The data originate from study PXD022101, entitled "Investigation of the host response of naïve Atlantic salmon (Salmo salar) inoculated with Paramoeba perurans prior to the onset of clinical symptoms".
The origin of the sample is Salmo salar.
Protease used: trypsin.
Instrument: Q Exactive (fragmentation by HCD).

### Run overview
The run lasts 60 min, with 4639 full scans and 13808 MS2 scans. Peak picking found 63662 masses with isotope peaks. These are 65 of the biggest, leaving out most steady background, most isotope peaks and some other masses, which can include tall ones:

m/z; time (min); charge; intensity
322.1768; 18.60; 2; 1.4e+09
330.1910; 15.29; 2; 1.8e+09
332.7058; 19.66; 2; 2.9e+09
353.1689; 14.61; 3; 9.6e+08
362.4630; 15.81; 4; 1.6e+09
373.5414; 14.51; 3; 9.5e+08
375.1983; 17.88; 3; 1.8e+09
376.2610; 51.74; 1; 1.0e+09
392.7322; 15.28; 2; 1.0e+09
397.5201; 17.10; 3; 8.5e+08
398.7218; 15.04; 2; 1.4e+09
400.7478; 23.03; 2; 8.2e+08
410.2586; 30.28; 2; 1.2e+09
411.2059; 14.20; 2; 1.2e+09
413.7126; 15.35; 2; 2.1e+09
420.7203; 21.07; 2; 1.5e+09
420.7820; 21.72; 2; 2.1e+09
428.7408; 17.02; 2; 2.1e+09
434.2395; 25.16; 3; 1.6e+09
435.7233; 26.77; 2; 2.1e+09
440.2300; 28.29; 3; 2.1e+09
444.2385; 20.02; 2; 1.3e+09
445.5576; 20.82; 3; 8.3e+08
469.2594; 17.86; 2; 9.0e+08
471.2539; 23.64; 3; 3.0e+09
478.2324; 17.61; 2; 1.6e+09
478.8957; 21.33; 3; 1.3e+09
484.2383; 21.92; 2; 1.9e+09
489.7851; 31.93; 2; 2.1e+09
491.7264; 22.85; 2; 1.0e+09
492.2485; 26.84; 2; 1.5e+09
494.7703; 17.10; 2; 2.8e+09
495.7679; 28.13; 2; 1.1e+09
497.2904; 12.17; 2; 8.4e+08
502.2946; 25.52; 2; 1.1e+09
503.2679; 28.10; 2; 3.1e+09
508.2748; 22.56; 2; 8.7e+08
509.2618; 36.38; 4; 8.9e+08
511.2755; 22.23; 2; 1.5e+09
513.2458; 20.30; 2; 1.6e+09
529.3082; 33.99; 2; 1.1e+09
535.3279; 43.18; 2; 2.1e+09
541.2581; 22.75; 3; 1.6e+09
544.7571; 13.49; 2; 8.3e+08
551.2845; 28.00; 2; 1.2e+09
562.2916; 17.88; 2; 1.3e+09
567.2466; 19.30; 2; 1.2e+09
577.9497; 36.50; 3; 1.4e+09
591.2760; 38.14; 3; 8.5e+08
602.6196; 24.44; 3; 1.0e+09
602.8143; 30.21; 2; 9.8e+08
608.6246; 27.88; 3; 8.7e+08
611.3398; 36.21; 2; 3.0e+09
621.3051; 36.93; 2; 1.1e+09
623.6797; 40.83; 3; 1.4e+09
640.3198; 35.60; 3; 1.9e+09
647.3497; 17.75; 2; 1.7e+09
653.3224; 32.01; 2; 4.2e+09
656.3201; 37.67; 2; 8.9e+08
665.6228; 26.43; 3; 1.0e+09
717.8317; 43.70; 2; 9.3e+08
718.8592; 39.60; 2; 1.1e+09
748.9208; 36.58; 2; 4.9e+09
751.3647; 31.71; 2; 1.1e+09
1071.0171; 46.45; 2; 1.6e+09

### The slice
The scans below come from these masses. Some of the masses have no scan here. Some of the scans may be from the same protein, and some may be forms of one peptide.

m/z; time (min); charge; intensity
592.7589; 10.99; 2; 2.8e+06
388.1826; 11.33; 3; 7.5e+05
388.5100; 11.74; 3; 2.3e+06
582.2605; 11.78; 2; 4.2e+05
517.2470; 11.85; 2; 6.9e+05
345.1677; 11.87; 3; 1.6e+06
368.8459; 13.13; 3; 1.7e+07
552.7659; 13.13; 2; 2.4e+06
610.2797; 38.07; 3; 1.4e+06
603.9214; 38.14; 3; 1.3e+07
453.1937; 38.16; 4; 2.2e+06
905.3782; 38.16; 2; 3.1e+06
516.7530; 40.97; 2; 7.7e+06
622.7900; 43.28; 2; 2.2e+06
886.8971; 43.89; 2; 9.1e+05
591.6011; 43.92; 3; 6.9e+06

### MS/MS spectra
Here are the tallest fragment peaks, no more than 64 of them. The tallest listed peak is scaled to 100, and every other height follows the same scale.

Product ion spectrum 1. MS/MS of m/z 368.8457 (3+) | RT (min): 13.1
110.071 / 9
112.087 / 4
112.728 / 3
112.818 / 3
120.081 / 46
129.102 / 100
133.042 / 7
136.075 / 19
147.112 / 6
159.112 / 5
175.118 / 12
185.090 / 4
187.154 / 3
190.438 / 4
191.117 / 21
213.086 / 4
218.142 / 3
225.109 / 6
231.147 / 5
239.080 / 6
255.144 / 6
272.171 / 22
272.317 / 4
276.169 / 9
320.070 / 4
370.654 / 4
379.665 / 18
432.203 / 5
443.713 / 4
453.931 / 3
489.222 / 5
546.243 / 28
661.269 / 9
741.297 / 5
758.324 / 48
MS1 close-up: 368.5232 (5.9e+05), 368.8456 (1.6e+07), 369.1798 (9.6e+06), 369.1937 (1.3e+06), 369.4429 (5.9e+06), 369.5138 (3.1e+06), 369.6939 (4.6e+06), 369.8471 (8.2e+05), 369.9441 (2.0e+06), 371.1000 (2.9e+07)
Fragment assignments: [(175.118, "y1 +R"), (272.171, "y2 +P"), (432.203, "y3 +C[+57.0215]"), (489.222, "y4 +G"), (546.243, "y5 +G"), (661.269, "y6 +D"), (758.324, "y7 +P"), (379.665, "y7^2"), (443.713, "y8^2 +K"), (255.144, "y2-NH3"), (741.297, "y7-NH3"), (191.117, "a2"), (185.090, "int PD-CO"), (213.086, "int PD"), (276.169, "int FK"), (112.087, "imm R-NH3"), (120.081, "imm F"), (133.042, "imm C(cam)")]
Candidate: AFKPDGGC[+57.0215]PR [99%]

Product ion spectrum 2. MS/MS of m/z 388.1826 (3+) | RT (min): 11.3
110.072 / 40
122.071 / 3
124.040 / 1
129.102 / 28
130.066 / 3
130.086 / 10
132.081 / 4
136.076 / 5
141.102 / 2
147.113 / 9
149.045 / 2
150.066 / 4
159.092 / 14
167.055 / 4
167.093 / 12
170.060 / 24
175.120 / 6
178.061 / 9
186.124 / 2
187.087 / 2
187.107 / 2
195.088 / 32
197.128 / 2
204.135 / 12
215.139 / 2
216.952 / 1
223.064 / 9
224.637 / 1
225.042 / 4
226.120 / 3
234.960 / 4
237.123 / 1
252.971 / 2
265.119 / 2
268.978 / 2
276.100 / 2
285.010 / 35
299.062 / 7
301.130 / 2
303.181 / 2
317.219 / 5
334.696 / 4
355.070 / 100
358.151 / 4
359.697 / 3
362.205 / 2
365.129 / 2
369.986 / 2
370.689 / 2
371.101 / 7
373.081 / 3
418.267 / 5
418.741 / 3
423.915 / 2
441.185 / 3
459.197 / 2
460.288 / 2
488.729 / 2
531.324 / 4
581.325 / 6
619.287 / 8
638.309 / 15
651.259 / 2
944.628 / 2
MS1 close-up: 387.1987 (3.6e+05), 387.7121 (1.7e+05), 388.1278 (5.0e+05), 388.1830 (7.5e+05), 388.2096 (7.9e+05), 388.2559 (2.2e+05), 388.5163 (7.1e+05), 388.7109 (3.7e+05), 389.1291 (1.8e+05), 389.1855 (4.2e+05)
Fragment assignments: [(147.113, "y1 +K"), (362.205, "y3 +SQ"), (619.287, "y5 +PC[+57.0215]"), (488.729, "y8^2 +NDK"), (301.130, "b2 +WN"), (129.102, "y1-H2O"), (130.086, "y1-NH3"), (159.092, "imm W")]
Candidate: WNDKPC[+57.0215]SQK [90%]
Probably co-isolated: GHYTIGK (2+), giving b2 195.088, y2 204.135, y3 317.219, b3 358.151, y4 418.267, b4 459.197, y5 581.325

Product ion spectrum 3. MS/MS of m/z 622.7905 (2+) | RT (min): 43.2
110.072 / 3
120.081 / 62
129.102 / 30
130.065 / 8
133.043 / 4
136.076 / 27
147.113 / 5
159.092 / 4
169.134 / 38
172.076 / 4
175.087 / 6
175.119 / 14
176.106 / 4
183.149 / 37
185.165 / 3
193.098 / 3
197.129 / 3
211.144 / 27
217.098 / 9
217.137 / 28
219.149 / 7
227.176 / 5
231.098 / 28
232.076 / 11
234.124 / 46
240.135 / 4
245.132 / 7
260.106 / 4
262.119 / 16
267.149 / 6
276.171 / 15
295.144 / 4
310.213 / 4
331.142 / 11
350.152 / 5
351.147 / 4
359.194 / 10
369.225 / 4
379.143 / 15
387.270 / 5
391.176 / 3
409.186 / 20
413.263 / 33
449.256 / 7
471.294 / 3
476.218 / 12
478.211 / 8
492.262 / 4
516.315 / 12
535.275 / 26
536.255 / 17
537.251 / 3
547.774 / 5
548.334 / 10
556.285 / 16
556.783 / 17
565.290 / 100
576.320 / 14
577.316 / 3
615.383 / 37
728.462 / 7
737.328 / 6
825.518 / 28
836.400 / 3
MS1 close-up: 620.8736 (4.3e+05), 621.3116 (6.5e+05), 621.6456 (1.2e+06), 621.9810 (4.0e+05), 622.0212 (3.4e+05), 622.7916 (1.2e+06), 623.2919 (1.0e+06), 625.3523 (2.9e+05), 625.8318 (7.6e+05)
Fragment assignments: [(231.098, "y2 +PD"), (359.194, "y3 +K"), (737.328, "y6 +C[+57.0215]AF"), (836.400, "y7 +V"), (262.119, "b2 +NF"), (409.186, "b3 +F"), (391.176, "b3-H2O"), (234.124, "a2"), (331.142, "int VC[+57.0215]A"), (379.143, "int C[+57.0215]AF"), (478.211, "int FVC[+57.0215]A"), (120.081, "imm F"), (133.043, "imm C(cam)")]
Candidate: NFFVC[+57.0215]AFKPD [45%]

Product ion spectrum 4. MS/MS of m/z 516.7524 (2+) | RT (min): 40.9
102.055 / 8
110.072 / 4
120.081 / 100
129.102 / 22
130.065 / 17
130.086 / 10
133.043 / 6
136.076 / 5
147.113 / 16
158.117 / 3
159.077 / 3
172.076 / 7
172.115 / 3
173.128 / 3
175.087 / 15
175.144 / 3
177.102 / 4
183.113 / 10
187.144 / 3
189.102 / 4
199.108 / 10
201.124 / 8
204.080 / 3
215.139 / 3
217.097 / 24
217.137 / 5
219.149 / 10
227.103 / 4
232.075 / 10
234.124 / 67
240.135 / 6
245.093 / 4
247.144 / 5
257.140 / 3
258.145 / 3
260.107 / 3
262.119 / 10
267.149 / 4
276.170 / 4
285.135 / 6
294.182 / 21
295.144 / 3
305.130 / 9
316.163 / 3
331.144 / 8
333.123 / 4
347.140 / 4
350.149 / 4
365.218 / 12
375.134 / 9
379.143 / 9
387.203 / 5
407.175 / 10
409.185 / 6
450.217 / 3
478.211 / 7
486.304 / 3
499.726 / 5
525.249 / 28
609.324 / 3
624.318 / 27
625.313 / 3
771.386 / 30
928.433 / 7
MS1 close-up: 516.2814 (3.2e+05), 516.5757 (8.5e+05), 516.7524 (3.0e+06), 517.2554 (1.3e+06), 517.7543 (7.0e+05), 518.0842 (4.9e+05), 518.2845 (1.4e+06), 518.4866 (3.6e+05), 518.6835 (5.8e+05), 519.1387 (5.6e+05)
Fragment assignments: [(147.113, "y1 +K"), (294.182, "y2 +F"), (365.218, "y3 +A"), (525.249, "y4 +C[+57.0215]"), (624.318, "y5 +V"), (771.386, "y6 +F"), (262.119, "b2 +NF"), (409.185, "b3 +F"), (129.102, "y1-H2O"), (130.086, "y1-NH3"), (276.170, "y2-H2O"), (245.093, "b2-NH3"), (234.124, "a2"), (204.080, "int C[+57.0215]A-CO"), (219.149, "int FV-CO"), (232.075, "int C[+57.0215]A"), (247.144, "int FV"), (260.107, "int VC[+57.0215]"), (267.149, "int FF-CO"), (295.144, "int FF"), (331.144, "int VC[+57.0215]A"), (379.143, "int C[+57.0215]AF"), (407.175, "int FVC[+57.0215]"), (478.211, "int FVC[+57.0215]A"), (120.081, "imm F"), (133.043, "imm C(cam)")]
Candidate: NFFVC[+57.0215]AFK [99%]

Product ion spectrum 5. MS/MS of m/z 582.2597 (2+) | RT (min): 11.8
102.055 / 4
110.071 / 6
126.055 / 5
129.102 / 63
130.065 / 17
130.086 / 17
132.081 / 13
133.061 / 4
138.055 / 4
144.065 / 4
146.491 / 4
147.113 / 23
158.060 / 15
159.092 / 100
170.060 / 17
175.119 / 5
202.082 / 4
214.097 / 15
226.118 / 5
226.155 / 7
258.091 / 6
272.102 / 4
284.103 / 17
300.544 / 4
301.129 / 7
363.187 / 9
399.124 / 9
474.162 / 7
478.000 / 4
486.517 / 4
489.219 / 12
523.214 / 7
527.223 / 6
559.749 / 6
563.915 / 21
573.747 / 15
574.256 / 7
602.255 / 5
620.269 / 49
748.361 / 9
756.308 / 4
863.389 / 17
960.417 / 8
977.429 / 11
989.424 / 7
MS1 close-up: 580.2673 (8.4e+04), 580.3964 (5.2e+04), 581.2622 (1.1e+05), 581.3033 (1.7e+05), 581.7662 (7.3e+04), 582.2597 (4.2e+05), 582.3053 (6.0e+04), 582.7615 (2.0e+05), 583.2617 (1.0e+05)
Compared with scan 2, this peptide measures about 0.98 Da heavier. The peaks in common include that scan's b2 and y1. Moved by the same mass, divided by the ion's charge: scan 2's y3 to 363.187, y5 to 620.269, y8^2 to 489.219.
Fragment assignments: [(147.113, "y1 +K"), (363.187, "y3 +SQ[+0.9840]"), (523.214, "y4 +C[+57.0215]"), (620.269, "y5 +P"), (748.361, "y6 +K"), (863.389, "y7 +D"), (977.429, "y8 +N"), (489.219, "y8^2"), (301.129, "b2 +WN"), (129.102, "y1-H2O"), (130.086, "y1-NH3"), (602.255, "y5-H2O"), (960.417, "y8-NH3"), (284.103, "b2-NH3"), (399.124, "b3-NH3"), (527.223, "b4-NH3"), (573.747, "precursor-NH3^2"), (226.155, "int KP"), (258.091, "int PC[+57.0215]"), (474.162, "int PC[+57.0215]SQ[+0.9840]"), (159.092, "imm W")]
Candidate: WNDKPC[+57.0215]SQ[+0.9840]K [98%]

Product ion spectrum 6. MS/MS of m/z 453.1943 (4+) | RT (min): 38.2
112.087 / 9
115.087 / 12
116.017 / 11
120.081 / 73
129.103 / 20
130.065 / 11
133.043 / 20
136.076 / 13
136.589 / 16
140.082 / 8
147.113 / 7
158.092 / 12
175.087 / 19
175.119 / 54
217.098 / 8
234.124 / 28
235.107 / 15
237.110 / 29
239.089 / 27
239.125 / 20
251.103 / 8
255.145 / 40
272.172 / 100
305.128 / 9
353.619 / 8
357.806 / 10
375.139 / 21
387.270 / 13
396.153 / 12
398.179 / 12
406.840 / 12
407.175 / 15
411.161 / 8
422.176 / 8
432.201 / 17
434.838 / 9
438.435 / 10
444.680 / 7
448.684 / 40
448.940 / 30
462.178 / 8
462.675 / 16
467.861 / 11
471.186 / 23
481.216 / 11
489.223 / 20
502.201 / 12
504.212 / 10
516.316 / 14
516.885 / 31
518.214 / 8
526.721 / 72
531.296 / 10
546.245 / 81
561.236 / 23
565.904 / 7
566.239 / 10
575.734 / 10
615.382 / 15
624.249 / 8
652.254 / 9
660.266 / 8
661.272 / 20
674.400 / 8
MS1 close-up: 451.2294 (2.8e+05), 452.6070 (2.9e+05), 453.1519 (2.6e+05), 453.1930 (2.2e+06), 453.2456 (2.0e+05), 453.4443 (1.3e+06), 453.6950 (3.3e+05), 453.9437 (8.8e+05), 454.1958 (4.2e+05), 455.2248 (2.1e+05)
Relative to scan 1, this peptide measures about 705.23 Da heavier. Shared peaks include that scan's y1, y2, y3, y4 and y5.
Fragment assignments: [(175.119, "y1 +R"), (272.172, "y2 +P"), (136.589, "y2^2"), (432.201, "y3 +C[+57.0215]"), (489.223, "y4 +G"), (546.245, "y5 +G"), (434.838, "y11^3"), (467.861, "y12^3 +V"), (516.885, "y13^3 +F"), (565.904, "y14^3 +F"), (661.272, "b11^2"), (158.092, "y1-NH3"), (255.145, "y2-NH3"), (624.249, "b10-NH3^2"), (234.124, "a2"), (448.684, "precursor-H2O^4"), (448.940, "precursor-NH3^4"), (407.175, "int FVC[+57.0215]"), (112.087, "imm R-NH3"), (120.081, "imm F"), (133.043, "imm C(cam)"), (566.239, "y14^3 isotope")]
Candidate: NFFVC[+57.0215]AFKPDGGC[+57.0215]PR and a potassium ion in place of a proton (+37.956 Da), position not fixed by the fragments [90%]

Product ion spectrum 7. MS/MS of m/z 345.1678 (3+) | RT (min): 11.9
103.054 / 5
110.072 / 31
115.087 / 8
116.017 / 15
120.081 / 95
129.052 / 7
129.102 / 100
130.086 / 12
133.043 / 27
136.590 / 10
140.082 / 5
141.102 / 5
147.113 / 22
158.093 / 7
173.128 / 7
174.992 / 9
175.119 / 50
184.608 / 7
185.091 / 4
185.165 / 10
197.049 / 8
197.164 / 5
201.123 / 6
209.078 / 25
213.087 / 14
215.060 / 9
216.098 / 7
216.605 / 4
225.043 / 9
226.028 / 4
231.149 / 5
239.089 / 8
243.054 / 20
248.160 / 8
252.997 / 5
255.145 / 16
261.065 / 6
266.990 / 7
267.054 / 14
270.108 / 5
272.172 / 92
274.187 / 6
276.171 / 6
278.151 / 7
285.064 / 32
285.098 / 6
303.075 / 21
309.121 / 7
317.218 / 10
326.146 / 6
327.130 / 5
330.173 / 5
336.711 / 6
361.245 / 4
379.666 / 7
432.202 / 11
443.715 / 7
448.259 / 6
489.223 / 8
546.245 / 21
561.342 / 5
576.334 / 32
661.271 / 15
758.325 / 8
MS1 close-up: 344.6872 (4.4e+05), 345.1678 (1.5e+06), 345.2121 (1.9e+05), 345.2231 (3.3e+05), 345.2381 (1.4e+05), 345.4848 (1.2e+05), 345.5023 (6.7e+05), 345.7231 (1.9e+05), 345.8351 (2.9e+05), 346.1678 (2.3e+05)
Compared with scan 1, this peptide measures about 71.03 Da lighter. The peaks in common include that scan's y2, y3, y4, y5, y6, y7, y7^2 and y8^2.
Fragment assignments: [(175.119, "y1 +R"), (272.172, "y2 +P"), (136.590, "y2^2"), (432.202, "y3 +C[+57.0215]"), (216.605, "y3^2"), (489.223, "y4 +G"), (546.245, "y5 +G"), (661.271, "y6 +D"), (758.325, "y7 +P"), (379.666, "y7^2"), (443.715, "y8^2 +K"), (276.171, "b2 +FK"), (158.093, "y1-NH3"), (255.145, "y2-NH3"), (270.108, "int PDG"), (327.130, "int PDGG"), (120.081, "imm F"), (133.043, "imm C(cam)")]
Candidate: FKPDGGC[+57.0215]PR [99%]

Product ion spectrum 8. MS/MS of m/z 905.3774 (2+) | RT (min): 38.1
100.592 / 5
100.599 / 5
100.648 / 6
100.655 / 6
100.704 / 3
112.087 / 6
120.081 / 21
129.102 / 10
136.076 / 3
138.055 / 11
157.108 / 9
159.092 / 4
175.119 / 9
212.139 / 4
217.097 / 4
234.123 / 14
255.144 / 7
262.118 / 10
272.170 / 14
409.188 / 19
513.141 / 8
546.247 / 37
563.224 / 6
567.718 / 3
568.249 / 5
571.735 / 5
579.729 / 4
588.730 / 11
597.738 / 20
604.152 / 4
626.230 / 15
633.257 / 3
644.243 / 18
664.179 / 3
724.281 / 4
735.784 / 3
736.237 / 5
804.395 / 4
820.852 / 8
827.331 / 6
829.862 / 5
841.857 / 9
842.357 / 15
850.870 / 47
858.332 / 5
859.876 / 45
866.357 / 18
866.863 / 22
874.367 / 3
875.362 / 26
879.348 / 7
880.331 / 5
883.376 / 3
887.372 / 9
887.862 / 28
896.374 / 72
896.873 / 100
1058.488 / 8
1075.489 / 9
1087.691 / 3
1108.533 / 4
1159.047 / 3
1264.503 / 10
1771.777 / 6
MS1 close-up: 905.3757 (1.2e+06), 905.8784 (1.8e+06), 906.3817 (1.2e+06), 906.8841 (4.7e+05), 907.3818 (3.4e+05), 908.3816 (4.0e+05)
Fragment assignments: no ion series assigned
Candidate: no confident match

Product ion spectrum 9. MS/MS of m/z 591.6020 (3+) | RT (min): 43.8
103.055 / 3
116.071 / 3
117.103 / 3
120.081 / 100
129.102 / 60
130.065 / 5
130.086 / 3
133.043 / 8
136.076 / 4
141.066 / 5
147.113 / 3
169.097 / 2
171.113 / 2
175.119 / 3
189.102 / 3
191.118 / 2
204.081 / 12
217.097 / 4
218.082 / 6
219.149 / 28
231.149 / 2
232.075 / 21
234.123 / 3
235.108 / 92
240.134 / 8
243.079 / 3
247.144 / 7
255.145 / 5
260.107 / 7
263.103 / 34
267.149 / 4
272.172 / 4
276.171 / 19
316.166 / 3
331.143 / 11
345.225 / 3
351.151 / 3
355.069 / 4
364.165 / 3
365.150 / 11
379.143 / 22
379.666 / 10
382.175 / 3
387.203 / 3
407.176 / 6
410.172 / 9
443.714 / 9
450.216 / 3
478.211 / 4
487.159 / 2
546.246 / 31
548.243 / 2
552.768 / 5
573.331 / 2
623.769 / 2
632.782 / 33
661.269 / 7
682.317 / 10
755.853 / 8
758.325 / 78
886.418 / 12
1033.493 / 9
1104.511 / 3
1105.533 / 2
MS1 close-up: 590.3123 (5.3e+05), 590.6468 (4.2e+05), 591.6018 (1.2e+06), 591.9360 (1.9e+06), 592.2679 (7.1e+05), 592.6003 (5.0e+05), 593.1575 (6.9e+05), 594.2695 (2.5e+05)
Compared with scan 6, the neutral mass is about 36.96 Da lighter. Shared peaks include that scan's y1, y2 and y5.
Fragment assignments: [(175.119, "y1 +R"), (272.172, "y2 +P"), (546.246, "y5 +GGC[+57.0215]"), (661.269, "y6 +D"), (331.143, "y6^2"), (758.325, "y7 +P"), (379.666, "y7^2"), (886.418, "y8 +K"), (443.714, "y8^2"), (1033.493, "y9 +F"), (552.768, "y10^2 +A"), (632.782, "y11^2 +C[+57.0215]"), (682.317, "y12^2 +V"), (755.853, "y13^2 +F"), (263.103, "b2 +N[+0.9840]F"), (410.172, "b3 +F"), (255.145, "y2-NH3"), (235.108, "a2"), (382.175, "a3"), (204.081, "int C[+57.0215]A-CO"), (219.149, "int FV-CO"), (232.075, "int C[+57.0215]A"), (247.144, "int FV"), (260.107, "int VC[+57.0215]"), (276.171, "int FK"), (379.143, "int C[+57.0215]AF"), (407.176, "int FVC[+57.0215]"), (478.211, "int FVC[+57.0215]A"), (487.159, "int PDGGC[+57.0215]"), (120.081, "imm F"), (133.043, "imm C(cam)")]
Candidate: N[+0.9840]FFVC[+57.0215]AFKPDGGC[+57.0215]PR [98%]

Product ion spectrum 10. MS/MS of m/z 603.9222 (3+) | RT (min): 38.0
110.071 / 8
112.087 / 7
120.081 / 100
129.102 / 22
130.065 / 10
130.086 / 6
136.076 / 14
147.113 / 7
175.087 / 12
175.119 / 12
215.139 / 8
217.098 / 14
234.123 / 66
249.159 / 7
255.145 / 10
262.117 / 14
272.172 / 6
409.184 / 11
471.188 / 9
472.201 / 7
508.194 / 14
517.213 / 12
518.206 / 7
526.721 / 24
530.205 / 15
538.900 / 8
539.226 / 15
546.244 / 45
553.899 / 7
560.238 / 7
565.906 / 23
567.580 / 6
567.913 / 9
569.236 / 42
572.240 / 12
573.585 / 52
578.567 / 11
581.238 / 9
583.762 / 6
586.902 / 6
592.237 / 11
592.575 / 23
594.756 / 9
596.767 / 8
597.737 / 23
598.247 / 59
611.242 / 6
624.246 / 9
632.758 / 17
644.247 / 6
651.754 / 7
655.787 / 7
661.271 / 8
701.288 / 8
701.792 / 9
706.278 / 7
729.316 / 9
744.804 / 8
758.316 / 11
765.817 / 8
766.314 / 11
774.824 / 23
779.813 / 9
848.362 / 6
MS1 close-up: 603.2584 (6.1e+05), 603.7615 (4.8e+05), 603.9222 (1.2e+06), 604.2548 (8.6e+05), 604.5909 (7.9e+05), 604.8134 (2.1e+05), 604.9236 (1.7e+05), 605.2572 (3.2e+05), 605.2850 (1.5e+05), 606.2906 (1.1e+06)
Fragment assignments: no ion series assigned
Candidate: no confident match

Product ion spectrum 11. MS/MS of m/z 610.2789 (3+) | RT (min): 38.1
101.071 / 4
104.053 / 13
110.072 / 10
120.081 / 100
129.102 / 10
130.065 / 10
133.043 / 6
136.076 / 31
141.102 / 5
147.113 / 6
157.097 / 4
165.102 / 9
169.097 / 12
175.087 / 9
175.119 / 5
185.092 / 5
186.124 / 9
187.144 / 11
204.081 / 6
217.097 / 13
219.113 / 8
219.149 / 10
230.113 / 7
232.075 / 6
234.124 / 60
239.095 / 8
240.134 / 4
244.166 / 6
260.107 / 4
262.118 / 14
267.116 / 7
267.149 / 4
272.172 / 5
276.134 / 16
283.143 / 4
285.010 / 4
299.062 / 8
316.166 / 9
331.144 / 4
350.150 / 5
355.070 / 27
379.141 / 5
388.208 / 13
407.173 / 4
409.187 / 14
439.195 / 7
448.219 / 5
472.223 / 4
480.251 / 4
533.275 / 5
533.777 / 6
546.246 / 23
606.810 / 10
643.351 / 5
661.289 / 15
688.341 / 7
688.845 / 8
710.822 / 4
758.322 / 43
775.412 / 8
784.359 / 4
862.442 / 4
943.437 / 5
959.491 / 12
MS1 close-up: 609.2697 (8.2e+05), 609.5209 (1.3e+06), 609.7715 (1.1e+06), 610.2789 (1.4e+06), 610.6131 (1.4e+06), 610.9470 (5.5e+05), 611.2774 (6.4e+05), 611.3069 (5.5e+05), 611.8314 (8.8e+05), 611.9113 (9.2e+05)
Compared with scan 6, this peptide measures about 19.07 Da heavier. The peaks in common include that scan's y1, y2 and y5.
Fragment assignments: [(175.119, "y1 +R"), (272.172, "y2 +P"), (546.246, "y5 +GGC[+57.0215]"), (331.144, "y6^2 +D"), (758.322, "y7 +P"), (943.437, "y8 +K[+57.0215]"), (472.223, "y8^2"), (661.289, "y11^2 +C[+57.0215]AF"), (710.822, "y12^2 +V"), (784.359, "y13^2 +F"), (262.118, "b2 +NF"), (409.187, "b3 +F"), (234.124, "a2"), (204.081, "int C[+57.0215]A-CO"), (219.113, "int AF"), (232.075, "int C[+57.0215]A"), (260.107, "int VC[+57.0215]"), (379.141, "int C[+57.0215]AF"), (407.173, "int FVC[+57.0215]"), (120.081, "imm F"), (133.043, "imm C(cam)")]
Candidate: NFFVC[+57.0215]AFK[+57.0215]PDGGC[+57.0215]PR [90%]

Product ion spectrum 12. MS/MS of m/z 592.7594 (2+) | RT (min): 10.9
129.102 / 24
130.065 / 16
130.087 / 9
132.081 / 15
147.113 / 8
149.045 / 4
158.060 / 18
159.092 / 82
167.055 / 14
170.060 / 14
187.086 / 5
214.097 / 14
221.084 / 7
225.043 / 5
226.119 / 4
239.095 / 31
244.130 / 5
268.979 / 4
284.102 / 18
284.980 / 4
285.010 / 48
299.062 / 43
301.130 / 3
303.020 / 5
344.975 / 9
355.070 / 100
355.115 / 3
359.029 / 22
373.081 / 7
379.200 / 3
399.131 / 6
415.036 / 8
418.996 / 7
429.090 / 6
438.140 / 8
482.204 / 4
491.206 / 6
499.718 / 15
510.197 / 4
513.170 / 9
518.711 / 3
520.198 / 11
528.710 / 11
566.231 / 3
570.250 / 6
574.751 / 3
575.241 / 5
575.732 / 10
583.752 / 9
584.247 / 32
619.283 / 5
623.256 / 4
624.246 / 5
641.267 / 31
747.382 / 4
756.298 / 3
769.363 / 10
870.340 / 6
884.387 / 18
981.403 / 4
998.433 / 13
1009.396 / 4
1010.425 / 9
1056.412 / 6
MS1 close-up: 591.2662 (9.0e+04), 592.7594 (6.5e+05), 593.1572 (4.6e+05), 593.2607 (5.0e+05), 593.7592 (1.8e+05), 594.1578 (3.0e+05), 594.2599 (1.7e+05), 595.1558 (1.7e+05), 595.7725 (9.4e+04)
Relative to scan 2, the neutral mass is about 21.98 Da heavier. Recurring here: that scan's b2, y1 and y5. Moved by the same mass, divided by the ion's charge: scan 2's y8^2 to 499.718.
Fragment assignments: [(147.113, "y1 +K"), (619.283, "y5"), (747.382, "y6 +K"), (884.387, "y7 +D[+21.9819]"), (998.433, "y8 +N"), (499.718, "y8^2"), (301.130, "b2 +WN"), (438.140, "b3 +D[+21.9819]"), (566.231, "b4 +K"), (129.102, "y1-H2O"), (130.087, "y1-NH3"), (981.403, "y8-NH3"), (491.206, "y8-NH3^2"), (284.102, "b2-NH3"), (583.752, "precursor-H2O^2"), (584.247, "precursor-NH3^2"), (159.092, "imm W")]
Candidate: WNDKPC[+57.0215]SQK, carrying a sodium ion in place of a proton (+21.982 Da) at an undetermined site [90%]

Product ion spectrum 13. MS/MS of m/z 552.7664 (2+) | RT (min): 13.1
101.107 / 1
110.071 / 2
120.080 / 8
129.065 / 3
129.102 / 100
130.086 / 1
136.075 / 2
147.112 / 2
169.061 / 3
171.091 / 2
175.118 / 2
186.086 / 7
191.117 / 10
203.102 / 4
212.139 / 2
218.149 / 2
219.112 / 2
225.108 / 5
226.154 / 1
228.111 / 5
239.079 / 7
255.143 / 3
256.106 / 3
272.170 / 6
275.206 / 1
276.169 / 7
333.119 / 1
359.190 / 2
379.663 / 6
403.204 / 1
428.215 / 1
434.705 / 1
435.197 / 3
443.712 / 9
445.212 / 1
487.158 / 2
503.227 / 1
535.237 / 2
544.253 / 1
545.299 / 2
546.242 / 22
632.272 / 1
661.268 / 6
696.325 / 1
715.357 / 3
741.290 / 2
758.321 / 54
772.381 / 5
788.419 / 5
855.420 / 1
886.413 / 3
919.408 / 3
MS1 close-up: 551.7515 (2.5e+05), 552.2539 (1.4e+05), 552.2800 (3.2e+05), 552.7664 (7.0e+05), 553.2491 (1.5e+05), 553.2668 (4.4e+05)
The same neutral mass as scan 1, in a different charge state and at about the same time. Recurring here: scan 1's y1, y2, y5, y6, y7, y7^2 and y8^2.
Fragment assignments: [(175.118, "y1 +R"), (272.170, "y2 +P"), (546.242, "y5 +GGC[+57.0215]"), (661.268, "y6 +D"), (758.321, "y7 +P"), (379.663, "y7^2"), (886.413, "y8 +K"), (443.712, "y8^2"), (219.112, "b2 +AF"), (255.143, "y2-NH3"), (741.290, "y7-NH3"), (434.705, "y8-H2O^2"), (435.197, "y8-NH3^2"), (191.117, "a2"), (544.253, "precursor-NH3^2"), (226.154, "int KP"), (276.169, "int FK"), (487.158, "int PDGGC[+57.0215]"), (101.107, "imm K"), (120.080, "imm F")]
Candidate: AFKPDGGC[+57.0215]PR [99%]

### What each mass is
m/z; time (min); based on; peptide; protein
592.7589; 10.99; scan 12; WNDKPC[+57.0215]SQK + a sodium ion in place of a proton (+21.982 Da) (site open); Lectin (A0A1S3QVR5)
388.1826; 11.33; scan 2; WNDKPC[+57.0215]SQK; Lectin (A0A1S3QVR5)
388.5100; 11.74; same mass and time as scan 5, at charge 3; WNDKPC[+57.0215]SQ[+0.9840]K; Lectin (A0A1S3QVR5)
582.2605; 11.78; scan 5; WNDKPC[+57.0215]SQ[+0.9840]K; Lectin (A0A1S3QVR5)
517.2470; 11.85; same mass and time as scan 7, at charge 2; FKPDGGC[+57.0215]PR; Lectin (A0A1S3QVR5)
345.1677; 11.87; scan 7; FKPDGGC[+57.0215]PR; Lectin (A0A1S3QVR5)
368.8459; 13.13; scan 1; AFKPDGGC[+57.0215]PR; Lectin (A0A1S3QVR5)
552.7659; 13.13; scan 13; AFKPDGGC[+57.0215]PR; Lectin (A0A1S3QVR5)
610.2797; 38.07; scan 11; NFFVC[+57.0215]AFK[+57.0215]PDGGC[+57.0215]PR; Lectin (A0A1S3QVR5)
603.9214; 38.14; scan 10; unlabelled; -
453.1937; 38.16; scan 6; NFFVC[+57.0215]AFKPDGGC[+57.0215]PR plus a potassium ion in place of a proton (+37.956 Da), site not determined; Lectin (A0A1S3QVR5)
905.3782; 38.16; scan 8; unlabelled; -
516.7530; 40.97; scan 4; NFFVC[+57.0215]AFK; Lectin (A0A1S3QVR5)
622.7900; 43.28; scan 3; NFFVC[+57.0215]AFKPD (only a guess); Lectin (A0A1S3QVR5), if the peptide is right
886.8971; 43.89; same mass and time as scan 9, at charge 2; N[+0.9840]FFVC[+57.0215]AFKPDGGC[+57.0215]PR; Lectin (A0A1S3QVR5)
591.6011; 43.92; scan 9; N[+0.9840]FFVC[+57.0215]AFKPDGGC[+57.0215]PR; Lectin (A0A1S3QVR5)

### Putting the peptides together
- Scans 1, 2, 4, 5, 6, 7, 9, 11, 12 and 13: 5 peptides of Lectin (LOC106597314, A0A1S3QVR5). These scans cover residues 158-181 of its 201 residues. Scan 3 may belong here too.